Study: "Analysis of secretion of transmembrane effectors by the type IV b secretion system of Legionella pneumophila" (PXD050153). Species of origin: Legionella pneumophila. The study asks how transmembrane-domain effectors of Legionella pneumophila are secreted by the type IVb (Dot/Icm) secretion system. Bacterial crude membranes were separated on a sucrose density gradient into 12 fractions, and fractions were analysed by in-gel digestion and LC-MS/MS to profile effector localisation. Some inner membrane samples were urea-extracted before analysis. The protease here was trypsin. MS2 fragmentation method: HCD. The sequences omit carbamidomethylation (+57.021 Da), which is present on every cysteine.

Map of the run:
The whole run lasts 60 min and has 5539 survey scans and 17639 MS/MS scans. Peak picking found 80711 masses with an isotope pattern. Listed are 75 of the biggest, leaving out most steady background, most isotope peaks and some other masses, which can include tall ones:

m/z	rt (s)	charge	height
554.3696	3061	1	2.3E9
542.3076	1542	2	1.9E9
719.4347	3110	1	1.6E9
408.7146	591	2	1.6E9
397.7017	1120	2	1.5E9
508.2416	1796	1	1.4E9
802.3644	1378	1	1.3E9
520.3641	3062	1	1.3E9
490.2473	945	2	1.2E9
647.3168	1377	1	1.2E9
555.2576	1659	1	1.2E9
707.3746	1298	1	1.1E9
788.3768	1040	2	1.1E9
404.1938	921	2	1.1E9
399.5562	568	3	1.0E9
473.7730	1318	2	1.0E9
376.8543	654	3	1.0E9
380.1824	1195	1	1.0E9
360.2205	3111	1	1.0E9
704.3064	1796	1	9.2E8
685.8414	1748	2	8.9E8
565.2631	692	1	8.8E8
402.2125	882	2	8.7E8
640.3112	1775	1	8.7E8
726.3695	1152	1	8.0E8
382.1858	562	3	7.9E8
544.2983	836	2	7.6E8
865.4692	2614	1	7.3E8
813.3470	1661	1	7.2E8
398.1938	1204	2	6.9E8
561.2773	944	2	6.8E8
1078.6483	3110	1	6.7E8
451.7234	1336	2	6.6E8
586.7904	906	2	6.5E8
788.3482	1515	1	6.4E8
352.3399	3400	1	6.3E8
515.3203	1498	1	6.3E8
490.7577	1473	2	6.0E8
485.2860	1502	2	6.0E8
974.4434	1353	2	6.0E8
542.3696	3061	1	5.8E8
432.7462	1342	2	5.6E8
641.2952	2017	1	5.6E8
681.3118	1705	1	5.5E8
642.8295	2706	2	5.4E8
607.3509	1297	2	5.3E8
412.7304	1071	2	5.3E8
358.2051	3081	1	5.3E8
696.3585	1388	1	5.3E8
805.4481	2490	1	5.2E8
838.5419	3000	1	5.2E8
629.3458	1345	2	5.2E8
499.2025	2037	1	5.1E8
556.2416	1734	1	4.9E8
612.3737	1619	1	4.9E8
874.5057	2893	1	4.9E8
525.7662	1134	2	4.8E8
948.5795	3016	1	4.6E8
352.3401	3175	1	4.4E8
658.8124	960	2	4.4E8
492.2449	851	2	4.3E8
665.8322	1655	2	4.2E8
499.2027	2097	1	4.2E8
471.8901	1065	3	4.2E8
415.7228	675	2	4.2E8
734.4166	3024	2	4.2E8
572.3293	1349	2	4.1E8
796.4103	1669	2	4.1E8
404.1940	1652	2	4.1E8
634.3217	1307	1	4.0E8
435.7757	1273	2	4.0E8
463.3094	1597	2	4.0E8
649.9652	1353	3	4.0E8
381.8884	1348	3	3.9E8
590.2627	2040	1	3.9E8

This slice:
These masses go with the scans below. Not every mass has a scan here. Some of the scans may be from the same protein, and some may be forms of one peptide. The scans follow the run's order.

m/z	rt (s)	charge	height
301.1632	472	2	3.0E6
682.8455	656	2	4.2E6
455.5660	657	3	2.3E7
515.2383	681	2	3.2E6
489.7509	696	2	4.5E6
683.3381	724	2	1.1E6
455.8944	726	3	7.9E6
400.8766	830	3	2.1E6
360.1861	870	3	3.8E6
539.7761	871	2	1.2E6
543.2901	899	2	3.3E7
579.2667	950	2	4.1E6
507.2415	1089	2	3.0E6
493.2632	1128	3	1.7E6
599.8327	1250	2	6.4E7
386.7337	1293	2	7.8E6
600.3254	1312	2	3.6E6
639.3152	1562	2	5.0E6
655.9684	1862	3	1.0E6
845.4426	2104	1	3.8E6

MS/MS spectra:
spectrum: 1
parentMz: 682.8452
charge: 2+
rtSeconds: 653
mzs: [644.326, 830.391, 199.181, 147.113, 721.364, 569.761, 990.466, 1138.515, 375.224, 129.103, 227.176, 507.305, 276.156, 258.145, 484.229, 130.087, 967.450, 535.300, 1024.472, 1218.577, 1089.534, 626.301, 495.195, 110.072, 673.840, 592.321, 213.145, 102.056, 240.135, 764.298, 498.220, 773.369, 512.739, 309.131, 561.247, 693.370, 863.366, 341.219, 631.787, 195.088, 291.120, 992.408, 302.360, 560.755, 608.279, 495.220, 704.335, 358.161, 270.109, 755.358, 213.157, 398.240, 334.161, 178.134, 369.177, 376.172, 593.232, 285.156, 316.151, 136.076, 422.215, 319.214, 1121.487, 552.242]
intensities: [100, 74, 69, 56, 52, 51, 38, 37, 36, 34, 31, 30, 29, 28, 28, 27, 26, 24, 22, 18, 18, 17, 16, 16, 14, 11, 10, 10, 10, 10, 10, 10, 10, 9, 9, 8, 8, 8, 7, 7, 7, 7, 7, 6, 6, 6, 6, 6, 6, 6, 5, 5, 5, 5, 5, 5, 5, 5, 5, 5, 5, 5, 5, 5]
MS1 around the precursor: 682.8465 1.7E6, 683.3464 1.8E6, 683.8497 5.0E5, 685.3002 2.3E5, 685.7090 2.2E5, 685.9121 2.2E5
Top hit: IINGHGEPGDVEK
Assignment confidence: 99%
Lower-ranked matches: none found
Explained peaks: 644.326 -> y6, 830.391 -> y8, 199.181 -> a2, 147.113 -> y1, 721.364 -> b7, 569.761 -> y11++, 990.466 -> b10, 1138.515 -> y11, 375.224 -> y3, 129.103 -> y1-H2O, 227.176 -> b2, 507.305 -> a5, 276.156 -> y2, 258.145 -> y2-H2O, 484.229 -> y9++, 130.087 -> y1-NH3, 967.450 -> y9, 535.300 -> b5, 1024.472 -> y10, 1218.577 -> b12, 1089.534 -> b11, 626.301 -> y12++, 110.072 -> imm(H), 673.840 -> parent-H2O++, 592.321 -> b6, 102.056 -> imm(E), 498.220 -> int(PGDVE), 773.369 -> y7, 512.739 -> y10++, 309.131 -> int(NGH), 561.247 -> y11-NH3++, 693.370 -> a7, 341.219 -> b3, 195.088 -> int(GH), 560.755 -> y11-H2O++, 704.335 -> b7-NH3, 270.109 -> int(PGD), 755.358 -> y7-H2O, 398.240 -> b4, 369.177 -> int(PGDV), 285.156 -> int(ING), 422.215 -> int(INGH), 1121.487 -> y11-NH3

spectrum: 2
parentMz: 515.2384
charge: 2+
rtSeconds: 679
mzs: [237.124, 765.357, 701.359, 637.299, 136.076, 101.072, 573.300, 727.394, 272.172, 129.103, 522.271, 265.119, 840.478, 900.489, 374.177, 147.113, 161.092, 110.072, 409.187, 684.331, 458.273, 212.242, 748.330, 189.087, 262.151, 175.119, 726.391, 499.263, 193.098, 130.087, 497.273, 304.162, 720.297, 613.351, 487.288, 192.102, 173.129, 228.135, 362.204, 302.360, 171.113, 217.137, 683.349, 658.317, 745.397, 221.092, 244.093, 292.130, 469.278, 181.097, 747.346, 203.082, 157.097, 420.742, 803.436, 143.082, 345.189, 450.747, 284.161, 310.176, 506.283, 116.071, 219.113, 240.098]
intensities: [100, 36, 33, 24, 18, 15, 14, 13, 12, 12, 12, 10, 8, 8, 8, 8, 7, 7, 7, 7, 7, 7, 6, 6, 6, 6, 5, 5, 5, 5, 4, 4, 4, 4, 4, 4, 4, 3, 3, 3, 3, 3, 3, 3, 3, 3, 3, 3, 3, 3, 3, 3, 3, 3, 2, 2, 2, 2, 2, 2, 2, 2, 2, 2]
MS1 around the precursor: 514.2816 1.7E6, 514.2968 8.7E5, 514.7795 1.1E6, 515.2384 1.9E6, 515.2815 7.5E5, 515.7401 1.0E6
Top hit: TYQDIM(ox)SR
Assignment confidence: 99%
Lower-ranked matches: none found
Explained peaks: 237.124 -> a2, 765.357 -> y6, 701.359 -> y6-CH4SO, 637.299 -> y5, 136.076 -> imm(Y), 101.072 -> imm(Q), 573.300 -> y5-CH4SO, 522.271 -> y4, 265.119 -> b2, 374.177 -> y6-H2O++, 409.187 -> y3, 458.273 -> y4-CH4SO, 748.330 -> y6-NH3, 262.151 -> y2, 175.119 -> y1, 244.093 -> int(QD), 292.130 -> int(YQ), 747.346 -> y6-H2O, 345.189 -> y3-CH4SO

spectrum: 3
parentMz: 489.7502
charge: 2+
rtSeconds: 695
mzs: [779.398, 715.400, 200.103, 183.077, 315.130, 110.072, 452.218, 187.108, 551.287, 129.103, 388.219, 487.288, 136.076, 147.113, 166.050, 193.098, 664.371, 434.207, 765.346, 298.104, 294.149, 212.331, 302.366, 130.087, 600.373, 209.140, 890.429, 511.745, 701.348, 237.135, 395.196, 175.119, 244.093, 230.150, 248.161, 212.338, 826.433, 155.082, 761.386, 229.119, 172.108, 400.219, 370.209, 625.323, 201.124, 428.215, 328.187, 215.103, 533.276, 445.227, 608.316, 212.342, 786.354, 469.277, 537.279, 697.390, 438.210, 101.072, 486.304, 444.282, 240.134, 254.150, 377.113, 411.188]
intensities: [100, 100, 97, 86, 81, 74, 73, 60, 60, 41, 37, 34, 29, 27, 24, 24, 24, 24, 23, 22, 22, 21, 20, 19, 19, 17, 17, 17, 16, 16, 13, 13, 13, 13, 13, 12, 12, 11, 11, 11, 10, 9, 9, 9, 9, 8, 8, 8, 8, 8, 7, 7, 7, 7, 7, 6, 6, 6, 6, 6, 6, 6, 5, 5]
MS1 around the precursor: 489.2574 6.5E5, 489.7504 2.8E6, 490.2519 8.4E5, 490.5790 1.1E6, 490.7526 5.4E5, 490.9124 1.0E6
Top hit: AQDLVGTM(ox)K
Assignment confidence: 99%
Lower-ranked matches: none found
Explained peaks: 779.398 -> y7, 715.400 -> y7-CH4SO, 200.103 -> b2, 183.077 -> b2-NH3, 315.130 -> b3, 452.218 -> y4, 551.287 -> y5, 129.103 -> y1-H2O, 388.219 -> y4-CH4SO, 487.288 -> y5-CH4SO, 147.113 -> y1, 664.371 -> y6, 434.207 -> y4-H2O, 298.104 -> b3-NH3, 294.149 -> y2, 130.087 -> y1-NH3, 600.373 -> y6-CH4SO, 890.429 -> y8-NH3, 395.196 -> y3, 244.093 -> int(QD), 230.150 -> y2-CH4SO, 761.386 -> y7-H2O, 229.119 -> int(DL), 172.108 -> a2, 400.219 -> a4, 201.124 -> int(DL-CO), 428.215 -> b4, 328.187 -> int(DLV), 533.276 -> y5-H2O, 445.227 -> y8-H2O++, 101.072 -> imm(Q), 411.188 -> b4-NH3

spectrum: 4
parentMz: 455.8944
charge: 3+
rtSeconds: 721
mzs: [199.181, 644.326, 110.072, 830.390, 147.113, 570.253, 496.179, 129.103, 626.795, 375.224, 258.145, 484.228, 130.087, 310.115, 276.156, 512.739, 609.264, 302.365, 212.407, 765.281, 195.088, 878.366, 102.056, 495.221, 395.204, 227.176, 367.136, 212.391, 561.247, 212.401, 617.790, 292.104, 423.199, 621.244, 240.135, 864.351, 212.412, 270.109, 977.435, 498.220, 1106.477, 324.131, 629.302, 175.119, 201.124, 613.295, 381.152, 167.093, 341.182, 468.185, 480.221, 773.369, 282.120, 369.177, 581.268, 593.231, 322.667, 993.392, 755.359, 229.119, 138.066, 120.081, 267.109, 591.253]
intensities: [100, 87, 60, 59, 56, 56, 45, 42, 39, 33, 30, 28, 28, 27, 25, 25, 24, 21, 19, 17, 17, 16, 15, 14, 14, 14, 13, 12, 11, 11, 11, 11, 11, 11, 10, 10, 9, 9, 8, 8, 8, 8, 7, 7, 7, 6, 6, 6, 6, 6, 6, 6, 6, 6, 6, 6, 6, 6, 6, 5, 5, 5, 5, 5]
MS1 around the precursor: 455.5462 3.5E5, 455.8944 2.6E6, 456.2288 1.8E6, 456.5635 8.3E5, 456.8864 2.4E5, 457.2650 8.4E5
Against scan 1, the neutral mass is about 0.99 Da heavier. Shared peaks include that scan's y1, y2, y3, y6, y7, y8, y9++ and y10++. Shifted by that mass, divided by the ion's charge: scan 1's y11++ to 570.253, y12++ to 626.795.
Top hit: IIN(deam)GHGEPGDVEK
Assignment confidence: 99%
Lower-ranked matches: none found
Explained peaks: 199.181 -> a2, 644.326 -> y6, 110.072 -> imm(H), 830.390 -> y8, 147.113 -> y1, 570.253 -> y11++, 129.103 -> y1-H2O, 626.795 -> y12++, 375.224 -> y3, 258.145 -> y2-H2O, 484.228 -> y9++, 130.087 -> y1-NH3, 310.115 -> int(N(deam)GH), 276.156 -> y2, 512.739 -> y10++, 195.088 -> int(GH), 102.056 -> imm(E), 227.176 -> b2, 367.136 -> int(N(deam)GHG), 561.247 -> y11-H2O++, 617.790 -> y12-H2O++, 423.199 -> int(IN(deam)GH), 270.109 -> int(PGD), 498.220 -> int(PGDVE), 324.131 -> int(HGE), 201.124 -> int(IN(deam)-CO), 381.152 -> int(GHGE), 167.093 -> int(GH-CO), 773.369 -> y7, 369.177 -> int(PGDV), 322.667 -> y6++, 755.359 -> y7-H2O, 229.119 -> int(IN(deam))

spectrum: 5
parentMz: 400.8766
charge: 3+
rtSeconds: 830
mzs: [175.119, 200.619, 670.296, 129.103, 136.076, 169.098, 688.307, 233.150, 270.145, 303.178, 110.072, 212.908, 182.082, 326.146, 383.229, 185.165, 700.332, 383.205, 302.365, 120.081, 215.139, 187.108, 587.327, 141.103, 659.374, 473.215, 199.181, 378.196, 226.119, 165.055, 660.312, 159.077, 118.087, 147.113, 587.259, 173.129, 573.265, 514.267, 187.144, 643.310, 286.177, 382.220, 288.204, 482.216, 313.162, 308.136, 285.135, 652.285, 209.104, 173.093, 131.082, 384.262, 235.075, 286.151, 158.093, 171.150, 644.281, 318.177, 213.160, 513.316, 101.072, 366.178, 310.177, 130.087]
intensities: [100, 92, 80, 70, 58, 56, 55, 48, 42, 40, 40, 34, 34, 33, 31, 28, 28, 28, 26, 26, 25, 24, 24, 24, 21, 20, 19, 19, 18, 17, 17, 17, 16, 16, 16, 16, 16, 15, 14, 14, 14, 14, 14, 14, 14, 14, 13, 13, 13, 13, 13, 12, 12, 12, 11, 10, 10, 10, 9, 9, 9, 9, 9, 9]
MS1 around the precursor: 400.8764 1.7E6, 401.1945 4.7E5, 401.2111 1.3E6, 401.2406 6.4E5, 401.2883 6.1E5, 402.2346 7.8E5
Top hit: unidentified

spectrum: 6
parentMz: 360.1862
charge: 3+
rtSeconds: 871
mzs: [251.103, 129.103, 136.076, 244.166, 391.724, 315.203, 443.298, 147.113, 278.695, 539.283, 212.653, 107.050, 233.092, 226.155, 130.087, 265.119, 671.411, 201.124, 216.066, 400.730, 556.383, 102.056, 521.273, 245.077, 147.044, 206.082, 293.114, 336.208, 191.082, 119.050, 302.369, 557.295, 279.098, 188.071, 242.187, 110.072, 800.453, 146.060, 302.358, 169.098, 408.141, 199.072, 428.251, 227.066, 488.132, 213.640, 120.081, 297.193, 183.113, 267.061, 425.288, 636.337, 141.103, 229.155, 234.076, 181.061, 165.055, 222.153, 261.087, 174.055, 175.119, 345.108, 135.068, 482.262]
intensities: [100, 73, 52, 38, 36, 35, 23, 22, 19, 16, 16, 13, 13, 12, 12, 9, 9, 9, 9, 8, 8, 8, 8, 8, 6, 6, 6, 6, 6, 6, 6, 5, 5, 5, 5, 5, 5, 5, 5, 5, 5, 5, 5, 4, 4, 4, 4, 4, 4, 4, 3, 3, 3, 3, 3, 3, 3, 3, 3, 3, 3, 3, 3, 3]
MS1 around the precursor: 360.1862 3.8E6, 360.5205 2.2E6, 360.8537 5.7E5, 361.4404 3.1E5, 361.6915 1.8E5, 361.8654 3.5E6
Top hit: DYEDIKAPK
Assignment confidence: 99%
Lower-ranked matches: none found
Explained peaks: 251.103 -> a2, 129.103 -> y1-H2O, 136.076 -> imm(Y), 244.166 -> y2, 391.724 -> y7-H2O++, 315.203 -> y3, 443.298 -> y4, 147.113 -> y1, 278.695 -> y5++, 226.155 -> y2-H2O, 130.087 -> y1-NH3, 265.119 -> int(YE-CO), 671.411 -> y6, 400.730 -> y7++, 556.383 -> y5, 102.056 -> imm(E), 245.077 -> int(ED), 293.114 -> int(YE), 336.208 -> y6++, 279.098 -> b2, 242.187 -> int(IK), 800.453 -> y7, 169.098 -> int(AP), 408.141 -> b3, 428.251 -> int(DIKA), 227.066 -> int(ED-H2O), 213.640 -> y4-NH3++, 297.193 -> y3-H2O, 425.288 -> y4-H2O, 141.103 -> int(AP-CO), 222.153 -> y4++, 261.087 -> b2-H2O, 482.262 -> y8++

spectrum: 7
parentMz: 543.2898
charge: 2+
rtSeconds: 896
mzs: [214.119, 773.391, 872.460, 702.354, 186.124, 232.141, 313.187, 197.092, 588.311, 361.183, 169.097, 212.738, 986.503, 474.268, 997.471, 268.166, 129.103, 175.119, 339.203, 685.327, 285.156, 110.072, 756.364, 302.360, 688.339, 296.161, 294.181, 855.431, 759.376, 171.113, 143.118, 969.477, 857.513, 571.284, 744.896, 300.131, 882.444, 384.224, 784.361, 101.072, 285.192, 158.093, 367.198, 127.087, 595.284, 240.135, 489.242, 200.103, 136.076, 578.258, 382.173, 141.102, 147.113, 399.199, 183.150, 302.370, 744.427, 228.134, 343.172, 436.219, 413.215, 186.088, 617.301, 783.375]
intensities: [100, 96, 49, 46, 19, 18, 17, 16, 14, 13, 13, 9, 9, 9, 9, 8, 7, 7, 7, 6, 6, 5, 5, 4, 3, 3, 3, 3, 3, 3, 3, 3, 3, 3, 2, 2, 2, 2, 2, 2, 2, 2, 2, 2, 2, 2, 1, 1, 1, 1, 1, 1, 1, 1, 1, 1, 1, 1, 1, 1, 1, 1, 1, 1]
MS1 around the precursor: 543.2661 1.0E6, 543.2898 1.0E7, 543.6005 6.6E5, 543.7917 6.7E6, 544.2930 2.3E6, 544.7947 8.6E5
Top hit: VNVANNIEGR
Assignment confidence: 99%
Lower-ranked matches: none found
Explained peaks: 214.119 -> b2, 773.391 -> y7, 872.460 -> y8, 702.354 -> y6, 186.124 -> a2, 232.141 -> y2, 313.187 -> b3, 197.092 -> b2-NH3, 588.311 -> y5, 361.183 -> y3, 986.503 -> y9, 474.268 -> y4, 175.119 -> y1, 685.327 -> y6-NH3, 285.156 -> int(NVA), 756.364 -> y7-NH3, 296.161 -> b3-NH3, 855.431 -> y8-NH3, 171.113 -> int(VA), 143.118 -> int(VA-CO), 969.477 -> y9-NH3, 571.284 -> y5-NH3, 300.131 -> int(ANN), 384.224 -> b4, 285.192 -> a3, 158.093 -> y1-NH3, 367.198 -> b4-NH3, 595.284 -> b6-NH3, 399.199 -> int(NVAN), 228.134 -> int(NI), 343.172 -> y3-H2O, 413.215 -> int(ANNI), 186.088 -> int(AN)

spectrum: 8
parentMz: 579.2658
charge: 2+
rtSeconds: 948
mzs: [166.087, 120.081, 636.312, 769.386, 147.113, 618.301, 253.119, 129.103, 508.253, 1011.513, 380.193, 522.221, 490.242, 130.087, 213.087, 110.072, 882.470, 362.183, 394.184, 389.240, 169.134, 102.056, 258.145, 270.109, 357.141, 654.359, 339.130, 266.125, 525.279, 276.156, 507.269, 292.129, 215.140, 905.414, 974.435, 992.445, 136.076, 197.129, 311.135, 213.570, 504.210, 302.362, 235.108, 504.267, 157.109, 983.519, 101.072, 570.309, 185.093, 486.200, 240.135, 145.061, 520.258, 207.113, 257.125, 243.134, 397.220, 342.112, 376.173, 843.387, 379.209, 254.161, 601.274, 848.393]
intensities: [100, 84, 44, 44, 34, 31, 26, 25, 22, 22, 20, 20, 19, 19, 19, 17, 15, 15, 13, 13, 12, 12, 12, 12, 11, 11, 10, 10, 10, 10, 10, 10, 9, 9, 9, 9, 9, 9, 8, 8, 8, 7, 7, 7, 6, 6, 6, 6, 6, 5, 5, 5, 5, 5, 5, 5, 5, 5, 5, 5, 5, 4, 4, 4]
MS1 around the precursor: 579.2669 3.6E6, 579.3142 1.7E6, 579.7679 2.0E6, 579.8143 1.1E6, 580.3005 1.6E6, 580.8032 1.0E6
Top hit: EIHQQPDGSF
Assignment confidence: 99%
Lower-ranked matches: none found
Explained peaks: 166.087 -> y1, 120.081 -> imm(F), 636.312 -> b5, 618.301 -> b5-H2O, 253.119 -> y2, 508.253 -> b4, 380.193 -> b3, 522.221 -> y5, 490.242 -> b4-H2O, 213.087 -> int(PD), 110.072 -> imm(H), 362.183 -> b3-H2O, 394.184 -> int(HQQ), 102.056 -> a1, 270.109 -> int(PDG), 357.141 -> int(PDGS), 266.125 -> int(HQ), 507.269 -> int(IHQQ), 292.129 -> y3-H2O, 215.140 -> a2, 905.414 -> b8, 974.435 -> b9-H2O, 992.445 -> b9, 504.210 -> y5-H2O, 235.108 -> y2-H2O, 101.072 -> imm(Q), 185.093 -> int(PD-CO), 145.061 -> int(GS), 257.125 -> int(QQ), 243.134 -> b2, 379.209 -> int(IHQ), 848.393 -> b7

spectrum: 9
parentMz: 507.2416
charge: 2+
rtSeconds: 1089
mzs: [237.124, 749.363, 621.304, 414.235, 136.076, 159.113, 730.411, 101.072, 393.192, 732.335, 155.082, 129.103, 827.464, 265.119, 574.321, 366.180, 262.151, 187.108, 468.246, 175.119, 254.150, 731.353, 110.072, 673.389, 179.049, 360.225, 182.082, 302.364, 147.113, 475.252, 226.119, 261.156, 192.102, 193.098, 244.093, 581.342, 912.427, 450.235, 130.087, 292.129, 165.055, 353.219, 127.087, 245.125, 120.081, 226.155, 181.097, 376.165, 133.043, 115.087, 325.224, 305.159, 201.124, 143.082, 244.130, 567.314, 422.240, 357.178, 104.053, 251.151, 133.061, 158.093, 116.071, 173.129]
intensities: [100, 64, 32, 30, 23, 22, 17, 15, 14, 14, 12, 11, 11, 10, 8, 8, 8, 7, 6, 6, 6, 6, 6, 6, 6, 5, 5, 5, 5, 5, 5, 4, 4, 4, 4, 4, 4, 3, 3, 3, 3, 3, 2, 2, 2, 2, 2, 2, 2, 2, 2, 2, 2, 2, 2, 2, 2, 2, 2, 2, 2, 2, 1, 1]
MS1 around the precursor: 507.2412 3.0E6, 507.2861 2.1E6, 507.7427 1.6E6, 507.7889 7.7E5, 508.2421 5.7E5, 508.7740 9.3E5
Against scan 2, the neutral mass is about 15.99 Da lighter. Recurring here: that scan's b2, y1 and y2. Moved by the same mass: that scan's y3 to 393.192, y5 to 621.304, y6 to 749.363.
Top hit: TYQDIMSR
Assignment confidence: 99%
Lower-ranked matches: none found
Explained peaks: 237.124 -> a2, 749.363 -> y6, 621.304 -> y5, 136.076 -> imm(Y), 101.072 -> imm(Q), 393.192 -> y3, 732.335 -> y6-NH3, 265.119 -> b2, 366.180 -> y6-H2O++, 262.151 -> y2, 175.119 -> y1, 731.353 -> y6-H2O, 244.093 -> int(QD), 912.427 -> y7, 292.129 -> int(YQ), 245.125 -> y2-NH3, 376.165 -> y3-NH3, 357.178 -> int(QDI), 104.053 -> imm(M), 158.093 -> y1-NH3

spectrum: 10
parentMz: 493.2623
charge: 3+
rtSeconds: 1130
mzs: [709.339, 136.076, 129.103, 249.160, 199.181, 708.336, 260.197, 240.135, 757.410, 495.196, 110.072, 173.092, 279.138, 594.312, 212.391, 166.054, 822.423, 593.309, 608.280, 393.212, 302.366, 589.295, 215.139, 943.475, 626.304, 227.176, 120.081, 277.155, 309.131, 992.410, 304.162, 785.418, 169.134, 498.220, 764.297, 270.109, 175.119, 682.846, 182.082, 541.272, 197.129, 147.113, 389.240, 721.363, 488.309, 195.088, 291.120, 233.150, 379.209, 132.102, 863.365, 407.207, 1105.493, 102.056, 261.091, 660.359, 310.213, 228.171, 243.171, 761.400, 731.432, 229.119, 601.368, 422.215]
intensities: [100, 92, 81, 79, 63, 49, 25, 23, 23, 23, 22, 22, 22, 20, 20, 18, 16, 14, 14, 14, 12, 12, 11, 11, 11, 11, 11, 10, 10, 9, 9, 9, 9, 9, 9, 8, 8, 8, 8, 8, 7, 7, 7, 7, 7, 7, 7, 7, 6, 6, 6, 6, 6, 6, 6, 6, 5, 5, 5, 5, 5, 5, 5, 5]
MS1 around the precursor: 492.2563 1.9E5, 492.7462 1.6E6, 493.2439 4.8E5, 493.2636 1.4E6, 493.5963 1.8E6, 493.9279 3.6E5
Against scan 1, this peptide measures about 113.09 Da heavier. The peaks in common include scan 1's b2 and b7. Moved by the same mass: scan 1's y1 to 260.197 (y2 here), y2 to 389.240 (y3 here), y3 to 488.309 (y4 here), y6 to 757.410 (y7 here), y8 to 943.475 (y9 here).
Top hit: IINGHGEPGDVEKL
Assignment confidence: 99%
Lower-ranked matches: none found
Explained peaks: 199.181 -> a2, 260.197 -> y2, 757.410 -> y7, 110.072 -> imm(H), 943.475 -> y9, 626.304 -> y12++, 227.176 -> b2, 309.131 -> int(NGH), 498.220 -> int(PGDVE), 270.109 -> int(PGD), 682.846 -> y13++, 389.240 -> y3, 721.363 -> b7, 488.309 -> y4, 379.209 -> y7++, 132.102 -> y1, 102.056 -> imm(E), 660.359 -> y6, 243.171 -> y2-NH3, 422.215 -> int(INGH)

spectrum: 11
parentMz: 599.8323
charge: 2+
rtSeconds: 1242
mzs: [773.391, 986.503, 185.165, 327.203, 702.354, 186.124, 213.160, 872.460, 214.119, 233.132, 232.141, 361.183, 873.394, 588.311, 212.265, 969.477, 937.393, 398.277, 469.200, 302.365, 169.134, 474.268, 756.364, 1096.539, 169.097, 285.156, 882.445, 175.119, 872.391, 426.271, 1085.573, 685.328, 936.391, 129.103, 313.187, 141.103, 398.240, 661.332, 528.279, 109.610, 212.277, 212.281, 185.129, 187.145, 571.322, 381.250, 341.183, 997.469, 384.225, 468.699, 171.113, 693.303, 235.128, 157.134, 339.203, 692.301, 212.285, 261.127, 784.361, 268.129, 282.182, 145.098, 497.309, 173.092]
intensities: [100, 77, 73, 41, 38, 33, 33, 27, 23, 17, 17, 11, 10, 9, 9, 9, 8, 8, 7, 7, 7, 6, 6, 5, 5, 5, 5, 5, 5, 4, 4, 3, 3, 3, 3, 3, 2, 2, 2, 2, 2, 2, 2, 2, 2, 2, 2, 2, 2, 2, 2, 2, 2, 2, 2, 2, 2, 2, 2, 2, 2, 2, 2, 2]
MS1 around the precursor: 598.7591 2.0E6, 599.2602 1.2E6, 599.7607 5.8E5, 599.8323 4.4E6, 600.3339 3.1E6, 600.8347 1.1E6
Relative to scan 7, the neutral mass is about 113.09 Da heavier. The peaks in common include scan 7's y2, y3, y4, y5, y6, y7, y8 and y9. Shifted by that mass: that scan's b2 to 327.203 (b3 here), b3 to 426.271 (b4 here), b4 to 497.309 (b5 here).
Top hit: LVNVANNIEGR
Assignment confidence: 99%
Lower-ranked matches: none found
Explained peaks: 773.391 -> y7, 986.503 -> y9, 185.165 -> a2, 327.203 -> b3, 702.354 -> y6, 186.124 -> int(VN-CO), 213.160 -> b2, 872.460 -> y8, 214.119 -> int(VN), 232.141 -> y2, 361.183 -> y3, 588.311 -> y5, 969.477 -> y9-NH3, 398.277 -> a4, 474.268 -> y4, 756.364 -> y7-NH3, 285.156 -> int(NVA), 175.119 -> y1, 426.271 -> b4, 1085.573 -> y10, 685.328 -> y6-NH3, 313.187 -> int(VNV), 384.225 -> int(VNVA), 171.113 -> int(VA), 497.309 -> b5

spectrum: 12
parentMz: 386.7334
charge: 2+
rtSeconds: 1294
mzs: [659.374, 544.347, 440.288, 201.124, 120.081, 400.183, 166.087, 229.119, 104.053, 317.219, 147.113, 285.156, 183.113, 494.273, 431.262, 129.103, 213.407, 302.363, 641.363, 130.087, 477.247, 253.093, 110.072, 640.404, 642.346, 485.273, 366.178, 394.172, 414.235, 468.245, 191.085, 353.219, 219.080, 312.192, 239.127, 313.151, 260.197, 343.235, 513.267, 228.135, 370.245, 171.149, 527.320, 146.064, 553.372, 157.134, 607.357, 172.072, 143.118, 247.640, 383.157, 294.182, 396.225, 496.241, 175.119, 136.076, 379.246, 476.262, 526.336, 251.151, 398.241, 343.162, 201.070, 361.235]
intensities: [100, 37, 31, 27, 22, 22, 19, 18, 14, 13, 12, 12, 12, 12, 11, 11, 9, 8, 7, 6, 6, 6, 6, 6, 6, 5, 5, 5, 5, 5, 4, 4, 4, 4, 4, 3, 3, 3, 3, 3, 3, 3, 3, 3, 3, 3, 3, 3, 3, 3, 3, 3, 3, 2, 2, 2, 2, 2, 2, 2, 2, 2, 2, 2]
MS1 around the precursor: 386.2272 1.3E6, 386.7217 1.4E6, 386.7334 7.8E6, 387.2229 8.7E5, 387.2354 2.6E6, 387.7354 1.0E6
Top hit: IDLNGIK
Assignment confidence: 95%
Lower-ranked matches: none found
Explained peaks: 659.374 -> y6, 544.347 -> y5, 201.124 -> a2, 400.183 -> int(DLNG), 229.119 -> b2, 317.219 -> y3, 147.113 -> y1, 285.156 -> int(LNG), 431.262 -> y4, 129.103 -> y1-H2O, 641.363 -> y6-H2O, 130.087 -> y1-NH3, 642.346 -> y6-NH3, 485.273 -> a5, 414.235 -> y4-NH3, 260.197 -> y2, 513.267 -> b5, 228.135 -> int(LN), 527.320 -> y5-NH3, 172.072 -> int(NG), 496.241 -> b5-NH3, 398.241 -> int(LNGI), 343.162 -> int(DLN)

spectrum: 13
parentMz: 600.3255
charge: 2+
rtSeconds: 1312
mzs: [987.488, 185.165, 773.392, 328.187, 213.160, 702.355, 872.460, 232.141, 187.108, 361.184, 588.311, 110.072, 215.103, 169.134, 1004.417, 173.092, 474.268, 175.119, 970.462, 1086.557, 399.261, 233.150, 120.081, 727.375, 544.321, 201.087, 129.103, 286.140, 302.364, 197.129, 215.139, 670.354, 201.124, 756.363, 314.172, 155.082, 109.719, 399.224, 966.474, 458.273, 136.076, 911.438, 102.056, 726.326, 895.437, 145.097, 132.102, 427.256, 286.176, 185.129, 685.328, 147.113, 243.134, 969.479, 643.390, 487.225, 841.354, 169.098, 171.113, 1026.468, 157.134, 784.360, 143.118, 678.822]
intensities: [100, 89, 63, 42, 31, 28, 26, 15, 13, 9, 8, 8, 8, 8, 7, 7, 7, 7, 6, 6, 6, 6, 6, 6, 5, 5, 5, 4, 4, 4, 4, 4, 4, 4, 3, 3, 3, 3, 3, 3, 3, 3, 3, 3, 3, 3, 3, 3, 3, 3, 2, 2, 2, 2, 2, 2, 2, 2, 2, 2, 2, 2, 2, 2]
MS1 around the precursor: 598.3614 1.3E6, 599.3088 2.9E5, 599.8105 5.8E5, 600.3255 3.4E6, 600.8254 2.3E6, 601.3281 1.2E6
Relative to scan 11, this peptide measures about 0.99 Da heavier. Shared peaks include scan 11's y1, y2, y3, y4, y5, y6, y7 and y8. Moved by the same mass: scan 11's b3 to 328.187, b4 to 427.256, y9 to 987.488, y10 to 1086.557.
Top hit: LVN(deam)VANNIEGR
Assignment confidence: 99%
Lower-ranked matches: none found
Explained peaks: 987.488 -> y9, 185.165 -> a2, 773.392 -> y7, 328.187 -> b3, 213.160 -> b2, 702.355 -> y6, 872.460 -> y8, 232.141 -> y2, 187.108 -> int(VN(deam)-CO), 361.184 -> y3, 588.311 -> y5, 215.103 -> int(VN(deam)), 474.268 -> y4, 175.119 -> y1, 970.462 -> y9-NH3, 1086.557 -> y10, 399.261 -> a4, 286.140 -> int(N(deam)VA), 215.139 -> int(IE-CO), 756.363 -> y7-NH3, 314.172 -> int(VN(deam)V), 102.056 -> imm(E), 427.256 -> b4, 685.328 -> y6-NH3, 243.134 -> int(IE), 969.479 -> y9-H2O, 171.113 -> int(VA), 143.118 -> int(VA-CO)

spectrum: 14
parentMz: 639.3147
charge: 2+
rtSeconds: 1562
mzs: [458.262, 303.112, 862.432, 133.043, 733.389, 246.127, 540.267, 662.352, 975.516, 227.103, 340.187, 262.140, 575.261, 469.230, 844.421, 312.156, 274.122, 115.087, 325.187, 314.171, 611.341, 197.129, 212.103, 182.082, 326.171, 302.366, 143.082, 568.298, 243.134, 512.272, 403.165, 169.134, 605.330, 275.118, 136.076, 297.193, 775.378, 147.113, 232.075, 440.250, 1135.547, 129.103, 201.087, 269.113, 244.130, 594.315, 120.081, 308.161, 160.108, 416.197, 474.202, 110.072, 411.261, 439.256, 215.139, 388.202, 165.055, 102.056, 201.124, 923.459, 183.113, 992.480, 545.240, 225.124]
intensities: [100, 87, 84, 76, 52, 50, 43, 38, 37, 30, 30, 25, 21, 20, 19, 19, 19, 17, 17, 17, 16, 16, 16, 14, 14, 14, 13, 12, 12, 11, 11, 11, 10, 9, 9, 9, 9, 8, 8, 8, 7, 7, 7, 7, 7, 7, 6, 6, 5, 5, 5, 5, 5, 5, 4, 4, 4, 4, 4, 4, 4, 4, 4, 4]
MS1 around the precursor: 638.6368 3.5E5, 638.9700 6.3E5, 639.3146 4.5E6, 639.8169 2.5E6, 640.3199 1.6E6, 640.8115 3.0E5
Top hit: AACIEAGFPVDK
Assignment confidence: 99%
Lower-ranked matches: none found
Explained peaks: 458.262 -> y4, 303.112 -> b3, 862.432 -> y8, 133.043 -> imm(C(cam)), 733.389 -> y7, 246.127 -> int(CI-CO), 662.352 -> y6, 975.516 -> y9, 262.140 -> y2, 844.421 -> y8-H2O, 312.156 -> int(PVD), 274.122 -> int(CI), 115.087 -> a2, 314.171 -> int(IEA), 197.129 -> int(PV), 143.082 -> b2, 243.134 -> int(IE), 403.165 -> int(CIE), 169.134 -> int(PV-CO), 605.330 -> y5, 275.118 -> a3, 147.113 -> y1, 232.075 -> int(AC), 440.250 -> y4-H2O, 1135.547 -> y10, 129.103 -> y1-H2O, 201.087 -> int(EA), 244.130 -> y2-H2O, 120.081 -> imm(F), 416.197 -> b4, 474.202 -> int(ACIE), 215.139 -> int(IE-CO), 388.202 -> a4, 102.056 -> imm(E), 545.240 -> b5, 225.124 -> int(IE-H2O)

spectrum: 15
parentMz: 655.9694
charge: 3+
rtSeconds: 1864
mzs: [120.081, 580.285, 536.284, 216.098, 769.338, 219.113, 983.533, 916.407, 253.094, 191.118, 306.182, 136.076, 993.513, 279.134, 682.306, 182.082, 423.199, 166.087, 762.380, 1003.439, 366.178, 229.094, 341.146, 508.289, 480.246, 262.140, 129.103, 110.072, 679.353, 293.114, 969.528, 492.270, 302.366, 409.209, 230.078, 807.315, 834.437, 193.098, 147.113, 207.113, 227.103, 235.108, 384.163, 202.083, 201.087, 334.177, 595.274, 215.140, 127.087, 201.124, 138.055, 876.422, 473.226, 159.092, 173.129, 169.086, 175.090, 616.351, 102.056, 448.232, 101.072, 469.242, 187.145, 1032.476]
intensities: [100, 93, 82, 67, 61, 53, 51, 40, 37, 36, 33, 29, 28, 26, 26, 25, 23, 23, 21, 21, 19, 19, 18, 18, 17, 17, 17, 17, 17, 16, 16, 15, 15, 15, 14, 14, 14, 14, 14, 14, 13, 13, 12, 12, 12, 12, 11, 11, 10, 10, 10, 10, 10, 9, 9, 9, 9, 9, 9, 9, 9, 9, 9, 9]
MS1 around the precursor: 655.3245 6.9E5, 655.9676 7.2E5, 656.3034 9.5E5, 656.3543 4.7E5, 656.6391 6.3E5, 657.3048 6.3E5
Top hit: DHIGLPENSSFSSDAFDK
Assignment confidence: 99%
Lower-ranked matches: none found
Explained peaks: 120.081 -> imm(F), 536.284 -> b5, 769.338 -> y7, 916.407 -> y8, 253.094 -> b2, 682.306 -> y6, 423.199 -> b4, 762.380 -> b7, 1003.439 -> y9, 366.178 -> b3, 341.146 -> int(PEN), 508.289 -> a5, 480.246 -> y4, 262.140 -> y2, 129.103 -> y1-H2O, 110.072 -> imm(H), 409.209 -> y3, 147.113 -> y1, 595.274 -> y5, 876.422 -> b8, 473.226 -> b9-H2O++, 102.056 -> imm(E), 1032.476 -> b10-H2O

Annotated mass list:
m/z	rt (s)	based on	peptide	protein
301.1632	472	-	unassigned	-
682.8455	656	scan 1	IINGHGEPGDVEK	nuoF
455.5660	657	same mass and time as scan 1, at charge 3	IINGHGEPGDVEK	nuoF
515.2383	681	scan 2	TYQDIM(ox)SR	Coiled coil domain protein (Q5ZUG2)
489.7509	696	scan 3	AQDLVGTM(ox)K	Coiled coil domain protein (Q5ZUG2)
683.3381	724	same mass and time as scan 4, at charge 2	IIN(deam)GHGEPGDVEK	nuoF
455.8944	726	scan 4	IIN(deam)GHGEPGDVEK	nuoF
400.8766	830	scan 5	unassigned	-
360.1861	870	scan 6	DYEDIKAPK	Coiled coil domain protein (Q5ZUG2)
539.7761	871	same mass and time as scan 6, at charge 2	DYEDIKAPK	Coiled coil domain protein (Q5ZUG2)
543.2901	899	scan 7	VNVANNIEGR	nuoF
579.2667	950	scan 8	EIHQQPDGSF	Coiled coil domain protein (Q5ZUG2)
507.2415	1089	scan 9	TYQDIMSR	Coiled coil domain protein (Q5ZUG2)
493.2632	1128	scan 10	IINGHGEPGDVEKL	nuoF
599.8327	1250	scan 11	LVNVANNIEGR	nuoF
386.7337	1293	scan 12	IDLNGIK	Coiled coil domain protein (Q5ZUG2)
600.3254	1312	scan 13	LVN(deam)VANNIEGR	nuoF
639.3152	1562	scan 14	AACIEAGFPVDK	Coiled coil domain protein (Q5ZUG2)
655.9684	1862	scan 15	DHIGLPENSSFSSDAFDK	Coiled coil domain protein (Q5ZUG2)
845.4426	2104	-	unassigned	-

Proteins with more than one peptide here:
- Scans 1, 4, 7, 10, 11 and 13: 4 peptides of NADH-quinone oxidoreductase subunit F (nuoF, A0AAN5PGK9). These scans cover residues 368-391 of its 428 residues.
- Scans 2, 3, 6, 8, 9, 12, 14 and 15: 7 peptides of Coiled coil domain protein (lpg1836, Q5ZUG2). These scans cover residues 37-54, 134-142, 284-290, 304-313, 373-384, 406-413 and 420-428 of its 472 residues.